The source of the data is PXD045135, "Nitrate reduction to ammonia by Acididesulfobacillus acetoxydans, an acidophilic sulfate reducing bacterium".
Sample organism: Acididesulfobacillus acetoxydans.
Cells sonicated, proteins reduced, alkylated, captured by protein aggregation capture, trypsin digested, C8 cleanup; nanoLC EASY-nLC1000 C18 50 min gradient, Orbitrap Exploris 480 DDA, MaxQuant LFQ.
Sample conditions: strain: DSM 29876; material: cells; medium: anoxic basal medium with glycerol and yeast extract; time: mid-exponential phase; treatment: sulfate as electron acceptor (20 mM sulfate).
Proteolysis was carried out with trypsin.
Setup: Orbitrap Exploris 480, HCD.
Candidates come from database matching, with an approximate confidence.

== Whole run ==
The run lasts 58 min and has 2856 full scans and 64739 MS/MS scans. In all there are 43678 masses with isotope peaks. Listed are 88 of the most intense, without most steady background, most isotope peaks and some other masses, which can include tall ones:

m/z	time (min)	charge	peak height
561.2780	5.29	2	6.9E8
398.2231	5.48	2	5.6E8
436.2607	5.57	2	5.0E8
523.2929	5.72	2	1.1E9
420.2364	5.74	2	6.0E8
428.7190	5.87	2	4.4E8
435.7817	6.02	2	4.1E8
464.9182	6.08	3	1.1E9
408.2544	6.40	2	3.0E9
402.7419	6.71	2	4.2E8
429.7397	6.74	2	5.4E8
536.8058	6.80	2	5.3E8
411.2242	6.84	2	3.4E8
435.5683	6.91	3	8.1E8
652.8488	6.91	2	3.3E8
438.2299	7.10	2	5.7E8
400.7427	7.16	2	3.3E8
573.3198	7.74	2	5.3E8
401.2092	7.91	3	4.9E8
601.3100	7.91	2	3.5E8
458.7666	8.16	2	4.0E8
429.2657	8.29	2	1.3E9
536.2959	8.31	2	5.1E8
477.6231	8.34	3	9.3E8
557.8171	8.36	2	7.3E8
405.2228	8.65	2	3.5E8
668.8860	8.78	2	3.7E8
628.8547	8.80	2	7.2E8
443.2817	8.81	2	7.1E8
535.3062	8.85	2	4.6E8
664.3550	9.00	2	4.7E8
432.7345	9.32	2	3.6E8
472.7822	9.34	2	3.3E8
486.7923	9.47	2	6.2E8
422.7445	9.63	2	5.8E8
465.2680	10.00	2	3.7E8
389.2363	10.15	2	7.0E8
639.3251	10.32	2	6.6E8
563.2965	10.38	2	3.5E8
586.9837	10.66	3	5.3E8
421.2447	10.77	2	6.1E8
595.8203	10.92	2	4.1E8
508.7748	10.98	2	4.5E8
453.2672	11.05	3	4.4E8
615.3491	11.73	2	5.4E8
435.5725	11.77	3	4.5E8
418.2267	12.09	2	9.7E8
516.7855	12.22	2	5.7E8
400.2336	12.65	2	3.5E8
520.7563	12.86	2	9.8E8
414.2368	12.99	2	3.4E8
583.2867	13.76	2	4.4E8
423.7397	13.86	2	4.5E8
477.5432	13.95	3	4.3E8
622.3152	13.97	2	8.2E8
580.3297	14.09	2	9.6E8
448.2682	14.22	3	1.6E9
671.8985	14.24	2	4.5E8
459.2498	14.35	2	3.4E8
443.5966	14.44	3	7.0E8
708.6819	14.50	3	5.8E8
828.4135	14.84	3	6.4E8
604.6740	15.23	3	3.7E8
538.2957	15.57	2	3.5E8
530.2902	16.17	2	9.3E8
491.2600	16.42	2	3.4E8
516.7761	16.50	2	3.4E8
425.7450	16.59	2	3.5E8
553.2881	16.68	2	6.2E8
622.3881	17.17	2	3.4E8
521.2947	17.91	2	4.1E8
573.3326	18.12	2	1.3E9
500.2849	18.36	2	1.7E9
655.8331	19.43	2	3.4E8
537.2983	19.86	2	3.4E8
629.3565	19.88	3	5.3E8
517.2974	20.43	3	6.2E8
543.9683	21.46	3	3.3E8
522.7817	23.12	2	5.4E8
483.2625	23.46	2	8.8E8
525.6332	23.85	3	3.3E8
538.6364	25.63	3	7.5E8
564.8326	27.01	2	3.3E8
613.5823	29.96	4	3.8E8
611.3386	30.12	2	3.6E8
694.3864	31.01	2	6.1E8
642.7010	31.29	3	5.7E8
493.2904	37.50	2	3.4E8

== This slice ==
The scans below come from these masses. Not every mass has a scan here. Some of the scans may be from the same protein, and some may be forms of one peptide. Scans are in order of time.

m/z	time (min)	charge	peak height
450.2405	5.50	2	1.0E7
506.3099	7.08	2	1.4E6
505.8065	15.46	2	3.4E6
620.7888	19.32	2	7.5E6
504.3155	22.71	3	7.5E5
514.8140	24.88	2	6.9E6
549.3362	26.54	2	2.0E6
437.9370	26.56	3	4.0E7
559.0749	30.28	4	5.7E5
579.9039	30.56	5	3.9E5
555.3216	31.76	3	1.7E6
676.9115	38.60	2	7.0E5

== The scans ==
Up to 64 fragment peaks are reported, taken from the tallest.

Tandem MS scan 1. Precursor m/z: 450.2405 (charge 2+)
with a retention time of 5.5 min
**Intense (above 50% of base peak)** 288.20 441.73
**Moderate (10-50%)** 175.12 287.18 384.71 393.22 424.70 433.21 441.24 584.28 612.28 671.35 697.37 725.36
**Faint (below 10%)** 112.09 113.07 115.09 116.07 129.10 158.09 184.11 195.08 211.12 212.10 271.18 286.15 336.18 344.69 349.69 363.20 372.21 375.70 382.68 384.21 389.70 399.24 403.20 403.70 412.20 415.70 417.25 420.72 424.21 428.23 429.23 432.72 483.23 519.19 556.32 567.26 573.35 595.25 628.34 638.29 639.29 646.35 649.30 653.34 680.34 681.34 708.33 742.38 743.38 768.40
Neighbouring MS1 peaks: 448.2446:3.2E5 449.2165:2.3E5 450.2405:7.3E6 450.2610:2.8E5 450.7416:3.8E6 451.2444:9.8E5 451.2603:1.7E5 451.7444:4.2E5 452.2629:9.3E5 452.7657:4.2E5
Shortlist: {"NPDREIR": "high, 99%"}
From: Carbon monoxide dehydrogenase (DEACI_1092, A0A8S0W798)
Matched peaks: 112.09 R-NH3 immonium; 158.09 y1-NH3; 175.12 y1; 184.11 a2; 195.08 b2-NH3; 212.10 b2; 271.18 y2-NH3; 286.15 RE internal; 287.18 y4^2; 288.20 y2; 336.18 y5-NH3^2; 344.69 y5^2; 384.21 y6-H2O^2; 384.71 y6-NH3^2; 393.22 y6^2; 399.24 y3-H2O; 417.25 y3; 441.24 precursor-H2O^2; 441.73 precursor-NH3^2; 483.23 b4; 556.32 y4-NH3; 573.35 y4; 584.28 a5; 595.25 b5-NH3; 612.28 b5; 671.35 y5-NH3; 697.37 a6; 708.33 b6-NH3; 725.36 b6; 768.40 y6-NH3

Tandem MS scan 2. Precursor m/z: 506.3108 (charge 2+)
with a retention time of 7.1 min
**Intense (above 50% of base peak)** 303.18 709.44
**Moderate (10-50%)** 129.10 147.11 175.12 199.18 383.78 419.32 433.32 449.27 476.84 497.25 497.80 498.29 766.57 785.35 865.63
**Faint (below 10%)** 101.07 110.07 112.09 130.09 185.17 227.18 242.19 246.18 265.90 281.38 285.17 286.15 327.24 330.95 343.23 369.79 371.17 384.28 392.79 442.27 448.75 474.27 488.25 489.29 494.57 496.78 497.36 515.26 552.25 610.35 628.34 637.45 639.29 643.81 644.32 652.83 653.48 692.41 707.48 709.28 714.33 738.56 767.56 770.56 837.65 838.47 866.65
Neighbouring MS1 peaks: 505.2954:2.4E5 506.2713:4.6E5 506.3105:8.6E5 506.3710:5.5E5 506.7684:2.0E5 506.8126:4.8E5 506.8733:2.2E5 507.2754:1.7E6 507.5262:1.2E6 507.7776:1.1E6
Shortlist: {"KVRIPDQR": "high, 99%"}
From: Carbon monoxide dehydrogenase (DEACI_1092, A0A8S0W798)
Matched peaks: 101.07 Q immonium; 112.09 R-NH3 immonium; 175.12 y1; 285.17 y2-H2O; 286.15 y2-NH3; 303.18 y2; 384.28 b3; 497.25 y4-H2O; 497.36 b4; 497.80 precursor-NH3^2; 515.26 y4; 628.34 y5; 692.41 b6-NH3; 709.44 b6

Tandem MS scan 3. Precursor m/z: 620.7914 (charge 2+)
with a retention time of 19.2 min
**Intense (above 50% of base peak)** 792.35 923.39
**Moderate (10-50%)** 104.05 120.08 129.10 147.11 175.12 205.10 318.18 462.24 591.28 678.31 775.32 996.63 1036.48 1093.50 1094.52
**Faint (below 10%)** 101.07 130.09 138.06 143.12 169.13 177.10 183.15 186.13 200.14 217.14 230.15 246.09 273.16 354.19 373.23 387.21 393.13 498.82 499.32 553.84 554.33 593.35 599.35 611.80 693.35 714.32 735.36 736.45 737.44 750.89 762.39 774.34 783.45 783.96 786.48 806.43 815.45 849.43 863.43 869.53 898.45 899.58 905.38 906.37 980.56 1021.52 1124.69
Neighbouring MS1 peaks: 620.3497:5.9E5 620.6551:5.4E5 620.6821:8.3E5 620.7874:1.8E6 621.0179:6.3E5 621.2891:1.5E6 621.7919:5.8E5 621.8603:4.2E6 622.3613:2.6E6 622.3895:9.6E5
Shortlist: {"FGLMNSEGTER": "high, 99%"}
From: Carbon monoxide dehydrogenase (DEACI_1092, A0A8S0W798)
Matched peaks: 104.05 M immonium; 120.08 F immonium; 175.12 y1; 177.10 a2; 205.10 b2; 246.09 MN internal; 318.18 b3; 462.24 y4; 591.28 y5; 678.31 y6; 774.34 y7-H2O; 775.32 y7-NH3; 792.35 y7; 905.38 y8-H2O; 906.37 y8-NH3; 923.39 y8; 1036.48 y9; 1093.50 y10

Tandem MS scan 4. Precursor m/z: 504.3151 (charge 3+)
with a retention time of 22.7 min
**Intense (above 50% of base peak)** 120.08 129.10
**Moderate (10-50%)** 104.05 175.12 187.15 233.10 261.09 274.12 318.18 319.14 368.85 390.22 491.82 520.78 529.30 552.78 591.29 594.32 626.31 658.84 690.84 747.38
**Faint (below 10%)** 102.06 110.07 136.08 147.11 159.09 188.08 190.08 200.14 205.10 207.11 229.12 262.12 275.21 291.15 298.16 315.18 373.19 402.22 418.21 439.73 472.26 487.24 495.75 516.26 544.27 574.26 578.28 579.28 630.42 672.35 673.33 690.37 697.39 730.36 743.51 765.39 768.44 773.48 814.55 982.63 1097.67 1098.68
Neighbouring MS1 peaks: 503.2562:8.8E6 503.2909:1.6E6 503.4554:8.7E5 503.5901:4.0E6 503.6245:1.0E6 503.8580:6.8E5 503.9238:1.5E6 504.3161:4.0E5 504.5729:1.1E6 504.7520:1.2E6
Shortlist: {"AKTIDPAALELLKK": "fairly high, 90%"}
From: Carbon monoxide dehydrogenase (DEACI_1092, A0A8S0W798)
Matched peaks: 102.06 E immonium; 129.10 y1-H2O; 147.11 y1; 200.14 b2; 275.21 y2; 491.82 y9^2; 529.30 b5; 630.42 y5; 697.39 b7; 743.51 y6; 768.44 b8; 814.55 y7; 982.63 y9; 1097.67 y10; 1098.68 y10 13C
Likely co-fragmented peptide: GGFGVSWKNG, charge 2, m/z 504.75; its peaks: 190.08 y2; 262.12 b3; 318.18 y3; 319.14 b4; 418.21 b5; 591.29 y5; 690.37 y6; 747.38 y7

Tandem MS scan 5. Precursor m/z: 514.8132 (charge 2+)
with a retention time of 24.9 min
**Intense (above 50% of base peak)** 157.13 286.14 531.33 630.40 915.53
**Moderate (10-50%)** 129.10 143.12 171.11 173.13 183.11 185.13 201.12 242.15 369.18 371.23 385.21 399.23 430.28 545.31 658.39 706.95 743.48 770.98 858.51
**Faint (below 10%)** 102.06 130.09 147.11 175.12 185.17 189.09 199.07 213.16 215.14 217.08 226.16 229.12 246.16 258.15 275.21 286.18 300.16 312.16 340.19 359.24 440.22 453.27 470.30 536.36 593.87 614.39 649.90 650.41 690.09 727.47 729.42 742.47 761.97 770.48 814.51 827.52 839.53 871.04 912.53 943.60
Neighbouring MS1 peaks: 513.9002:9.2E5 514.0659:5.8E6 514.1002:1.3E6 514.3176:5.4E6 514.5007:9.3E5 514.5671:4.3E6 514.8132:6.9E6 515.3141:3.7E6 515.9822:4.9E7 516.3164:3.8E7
Shortlist: {"IGDLVTAIAR": "high, 99%"}
From: Carbon monoxide dehydrogenase (DEACI_1092, A0A8S0W798)
Matched peaks: 143.12 a2; 157.13 AI-CO internal; 171.11 b2; 173.13 VT-CO internal; 175.12 y1; 183.11 VT-H2O internal; 185.13 AI internal; 185.17 LV-CO internal; 201.12 VT internal; 213.16 LV internal; 246.16 y2; 258.15 a3; 286.14 b3; 359.24 y3; 385.21 GDLV internal; 399.23 b4; 430.28 y4; 531.33 y5; 630.40 y6; 743.48 y7; 858.51 y8; 915.53 y9

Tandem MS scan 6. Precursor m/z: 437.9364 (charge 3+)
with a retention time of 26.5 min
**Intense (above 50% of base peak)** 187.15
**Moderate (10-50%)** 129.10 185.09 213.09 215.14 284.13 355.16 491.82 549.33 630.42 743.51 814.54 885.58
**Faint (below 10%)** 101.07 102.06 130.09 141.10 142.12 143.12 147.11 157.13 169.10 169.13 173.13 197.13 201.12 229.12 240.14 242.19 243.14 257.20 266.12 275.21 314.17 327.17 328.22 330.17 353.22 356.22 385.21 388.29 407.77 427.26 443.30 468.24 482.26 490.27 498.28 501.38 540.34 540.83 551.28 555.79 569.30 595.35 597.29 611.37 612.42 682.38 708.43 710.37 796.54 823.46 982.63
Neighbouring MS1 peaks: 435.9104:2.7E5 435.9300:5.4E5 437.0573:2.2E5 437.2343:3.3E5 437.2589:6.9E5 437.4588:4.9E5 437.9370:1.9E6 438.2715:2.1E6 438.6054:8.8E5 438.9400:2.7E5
Against scan 4, the neutral mass is about 199.14 Da lighter. Recurring here: scan 4's y1, y2, y5, y6, y7, y9 and y9^2. Shifted by that mass: scan 4's b5 to 330.17 (b3 here), b8 to 569.30 (b6 here).
Shortlist: {"TIDPAALELLKK": "high, 99%"}
From: Carbon monoxide dehydrogenase (DEACI_1092, A0A8S0W798)
Matched peaks: 102.06 E immonium; 129.10 y1-H2O; 130.09 y1-NH3; 141.10 PA-CO internal; 147.11 y1; 169.10 PA internal; 185.09 DP-CO internal; 187.15 a2; 197.13 b2-H2O; 201.12 ID-CO internal; 213.09 DP internal; 215.14 b2; 229.12 ID internal; 240.14 PAA internal; 242.19 LK internal; 243.14 LE internal; 257.20 y2-H2O; 275.21 y2; 284.13 DPA internal; 314.17 ALE internal; 328.22 y9^3; 330.17 b3; 353.22 PAAL internal; 355.16 DPAA internal; 356.22 LEL internal; 385.21 AALE internal; 388.29 y3; 407.77 y7^2; 443.30 y8^2; 482.26 PAALE internal; 491.82 y9^2; 501.38 y4; 540.83 y10-NH3^2; 549.33 y10^2; 551.28 b6-H2O; 569.30 b6; 595.35 PAALEL internal; 612.42 y5-H2O; 630.42 y5; 682.38 b7; 743.51 y6; 796.54 y7-H2O; 814.54 y7; 885.58 y8; 982.63 y9

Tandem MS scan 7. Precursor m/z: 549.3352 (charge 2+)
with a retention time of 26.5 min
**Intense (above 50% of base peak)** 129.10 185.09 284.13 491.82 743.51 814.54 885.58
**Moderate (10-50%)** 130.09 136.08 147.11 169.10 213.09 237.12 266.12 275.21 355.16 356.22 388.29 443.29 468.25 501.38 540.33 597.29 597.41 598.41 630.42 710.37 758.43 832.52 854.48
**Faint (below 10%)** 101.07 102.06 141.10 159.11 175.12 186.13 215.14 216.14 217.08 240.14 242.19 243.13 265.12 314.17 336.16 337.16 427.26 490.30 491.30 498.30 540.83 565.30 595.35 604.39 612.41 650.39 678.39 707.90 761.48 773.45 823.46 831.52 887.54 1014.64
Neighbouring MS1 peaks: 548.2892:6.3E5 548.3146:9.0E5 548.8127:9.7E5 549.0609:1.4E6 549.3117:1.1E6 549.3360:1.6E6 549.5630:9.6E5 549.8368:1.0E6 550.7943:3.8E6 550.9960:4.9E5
Compared with scan 6, the neutral mass is about 214.13 Da lighter. The two peak together, so the shorter may have broken off the longer in the ion source. The peaks in common include that scan's y3, y4, y5, y6, y7, y8, y8^2 and y9^2. Shifted by that mass: scan 6's b6 to 355.16 (b4 here), b7 to 468.25 (b5 here).
Shortlist: {"DPAALELLKK": "high, 99%"}
From: Carbon monoxide dehydrogenase (DEACI_1092, A0A8S0W798)
Matched peaks: 102.06 E immonium; 129.10 y1-H2O; 130.09 y1-NH3; 141.10 PA-CO internal; 147.11 y1; 169.10 PA internal; 185.09 a2; 213.09 b2; 215.14 LE-CO internal; 240.14 PAA internal; 242.19 LK internal; 243.13 LE internal; 266.12 b3-H2O; 275.21 y2; 284.13 b3; 314.17 ALE internal; 355.16 b4; 356.22 LEL internal; 388.29 y3; 427.26 ALEL internal; 443.29 y8^2; 468.25 b5; 491.82 y9^2; 501.38 y4; 540.33 precursor-H2O^2; 540.83 precursor-NH3^2; 595.35 PAALEL internal; 597.29 b6; 612.41 y5-H2O; 630.42 y5; 710.37 b7; 743.51 y6; 814.54 y7; 823.46 b8; 885.58 y8

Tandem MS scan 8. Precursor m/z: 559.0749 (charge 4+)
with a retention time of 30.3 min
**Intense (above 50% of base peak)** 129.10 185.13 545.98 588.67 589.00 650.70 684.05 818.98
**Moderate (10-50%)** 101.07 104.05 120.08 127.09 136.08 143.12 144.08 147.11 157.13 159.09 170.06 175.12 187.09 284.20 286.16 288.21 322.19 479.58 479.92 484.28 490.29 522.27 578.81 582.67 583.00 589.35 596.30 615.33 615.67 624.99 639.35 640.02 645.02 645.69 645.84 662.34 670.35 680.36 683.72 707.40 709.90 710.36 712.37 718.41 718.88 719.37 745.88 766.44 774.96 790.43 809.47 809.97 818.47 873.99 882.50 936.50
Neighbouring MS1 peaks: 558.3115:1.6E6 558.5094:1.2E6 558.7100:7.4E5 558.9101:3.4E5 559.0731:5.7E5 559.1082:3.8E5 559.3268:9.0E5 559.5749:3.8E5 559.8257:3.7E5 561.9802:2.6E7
Shortlist: {"IAVWQSLGILPRNPDREIR": "high, 99%"}
From: Carbon monoxide dehydrogenase (DEACI_1092, A0A8S0W798)
Matched peaks: 101.07 Q immonium; 157.13 a2; 159.09 W immonium; 175.12 y1; 185.13 b2; 284.20 b3; 286.16 VW internal; 288.21 y2; 545.98 y14^3; 588.67 y15^3; 589.00 y15^3 13C; 650.70 y16^3; 683.72 y17^3; 684.05 y17^3 13C; 707.40 y18^3; 709.90 y12-NH3^2; 718.41 y12^2; 766.44 y13-NH3^2; 774.96 y13^2; 809.47 y14-H2O^2; 809.97 y14-H2O^2 13C; 818.47 y14^2; 818.98 y14^2 13C; 873.99 y15-NH3^2; 882.50 y15^2

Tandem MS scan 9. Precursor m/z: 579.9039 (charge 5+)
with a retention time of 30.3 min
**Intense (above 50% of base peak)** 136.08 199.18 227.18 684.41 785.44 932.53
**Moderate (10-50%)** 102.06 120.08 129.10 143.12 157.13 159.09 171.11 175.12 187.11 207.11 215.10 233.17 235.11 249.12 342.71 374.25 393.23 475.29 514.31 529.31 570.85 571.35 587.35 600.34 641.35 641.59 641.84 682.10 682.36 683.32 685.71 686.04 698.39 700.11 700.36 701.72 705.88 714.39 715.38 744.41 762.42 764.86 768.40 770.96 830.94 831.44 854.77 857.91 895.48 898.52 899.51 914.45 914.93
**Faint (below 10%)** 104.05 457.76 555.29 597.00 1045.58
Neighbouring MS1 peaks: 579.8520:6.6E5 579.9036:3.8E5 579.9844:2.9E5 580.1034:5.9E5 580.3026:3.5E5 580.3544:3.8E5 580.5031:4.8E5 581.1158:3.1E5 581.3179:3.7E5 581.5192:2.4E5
Shortlist: {"VAYADMSNHSRQPLQWLLANAPKER": "fairly high, 90%"}
From: Carbon monoxide dehydrogenase (DEACI_1092, A0A8S0W798)
Matched peaks: 102.06 E immonium; 104.05 M immonium; 136.08 Y immonium; 143.12 a2; 159.09 W immonium; 171.11 b2; 175.12 y1; 529.31 y4; 600.34 y5; 714.39 y6; 768.40 y7-NH3; 854.77 y22^3; 898.52 y8

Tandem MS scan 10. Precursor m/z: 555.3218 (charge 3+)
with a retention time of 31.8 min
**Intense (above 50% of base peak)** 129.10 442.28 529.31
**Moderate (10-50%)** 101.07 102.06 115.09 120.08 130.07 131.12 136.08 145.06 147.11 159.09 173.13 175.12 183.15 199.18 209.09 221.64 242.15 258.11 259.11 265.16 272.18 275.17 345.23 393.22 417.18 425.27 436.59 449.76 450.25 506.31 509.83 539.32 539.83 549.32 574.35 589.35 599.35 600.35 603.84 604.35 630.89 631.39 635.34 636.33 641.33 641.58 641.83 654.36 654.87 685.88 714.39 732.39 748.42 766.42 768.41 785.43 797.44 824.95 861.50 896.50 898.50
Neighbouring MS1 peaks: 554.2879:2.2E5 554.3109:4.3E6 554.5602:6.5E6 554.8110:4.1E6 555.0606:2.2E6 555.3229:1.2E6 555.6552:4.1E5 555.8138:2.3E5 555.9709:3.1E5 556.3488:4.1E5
Relative to scan 9, the neutral mass is about 1231.54 Da lighter. Recurring here: scan 9's y1, y4, y5, y6 and y8.
Shortlist: {"QPLQWLLANAPKER": "fairly high, 90%"}
From: Carbon monoxide dehydrogenase (DEACI_1092, A0A8S0W798)
Matched peaks: 101.07 a1; 102.06 E immonium; 159.09 W immonium; 175.12 y1; 209.09 b2-NH3; 265.16 y4^2; 393.22 y7^2; 449.76 y8^2; 506.31 y9^2; 529.31 y4; 549.32 precursor-H2O^3; 599.35 y10^2; 600.35 y5; 635.34 b5-H2O; 636.33 b5-NH3; 654.36 y11-H2O^2; 654.87 y11-NH3^2; 714.39 y6; 748.42 b6-H2O; 766.42 b6; 768.41 y7-NH3; 785.43 y7; 861.50 b7-H2O; 898.50 y8

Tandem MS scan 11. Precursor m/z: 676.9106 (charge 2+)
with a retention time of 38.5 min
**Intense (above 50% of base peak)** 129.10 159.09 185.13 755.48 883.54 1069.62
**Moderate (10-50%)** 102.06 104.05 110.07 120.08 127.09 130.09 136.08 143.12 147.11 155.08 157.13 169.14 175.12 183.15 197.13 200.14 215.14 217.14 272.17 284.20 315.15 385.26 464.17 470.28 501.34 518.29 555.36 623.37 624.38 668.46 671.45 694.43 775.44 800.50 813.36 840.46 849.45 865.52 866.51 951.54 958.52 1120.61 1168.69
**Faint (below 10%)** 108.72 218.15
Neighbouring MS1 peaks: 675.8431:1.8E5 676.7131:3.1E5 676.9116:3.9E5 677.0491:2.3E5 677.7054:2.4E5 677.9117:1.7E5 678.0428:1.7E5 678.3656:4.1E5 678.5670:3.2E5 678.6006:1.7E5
Compared with scan 8, this peptide measures about 880.46 Da lighter. The peaks in common include that scan's b2, b3 and y1.
Shortlist: {"IAVWQSLGILPR": "high, 99%"}
From: Carbon monoxide dehydrogenase (DEACI_1092, A0A8S0W798)
Matched peaks: 157.13 a2; 159.09 W immonium; 175.12 y1; 185.13 b2; 272.17 y2; 284.20 b3; 315.15 WQ internal; 385.26 y3; 470.28 b4; 555.36 y5; 668.46 y6; 755.48 y7; 866.51 y8-NH3; 883.54 y8; 951.54 b9-NH3; 1069.62 y9; 1168.69 y10

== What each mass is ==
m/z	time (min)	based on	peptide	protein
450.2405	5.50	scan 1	NPDREIR	Carbon monoxide dehydrogenase (A0A8S0W798)
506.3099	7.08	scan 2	KVRIPDQR	Carbon monoxide dehydrogenase (A0A8S0W798)
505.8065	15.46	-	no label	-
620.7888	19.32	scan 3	FGLMNSEGTER	Carbon monoxide dehydrogenase (A0A8S0W798)
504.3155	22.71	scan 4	AKTIDPAALELLKK	Carbon monoxide dehydrogenase (A0A8S0W798)
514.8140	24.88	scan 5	IGDLVTAIAR	Carbon monoxide dehydrogenase (A0A8S0W798)
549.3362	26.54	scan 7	DPAALELLKK	Carbon monoxide dehydrogenase (A0A8S0W798)
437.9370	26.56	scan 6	TIDPAALELLKK	Carbon monoxide dehydrogenase (A0A8S0W798)
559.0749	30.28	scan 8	IAVWQSLGILPRNPDREIR	Carbon monoxide dehydrogenase (A0A8S0W798)
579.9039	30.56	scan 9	VAYADMSNHSRQPLQWLLANAPKER	Carbon monoxide dehydrogenase (A0A8S0W798)
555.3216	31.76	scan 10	QPLQWLLANAPKER	Carbon monoxide dehydrogenase (A0A8S0W798)
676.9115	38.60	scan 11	IAVWQSLGILPR	Carbon monoxide dehydrogenase (A0A8S0W798)

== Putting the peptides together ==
- Scans 1, 2, 3, 4, 5, 6, 7, 8, 9, 10 and 11: 11 peptides of Carbon monoxide dehydrogenase (DEACI_1092, A0A8S0W798). These scans cover residues 4-17, 146-189, 392-399, 483-493 and 531-540 of its 635 residues.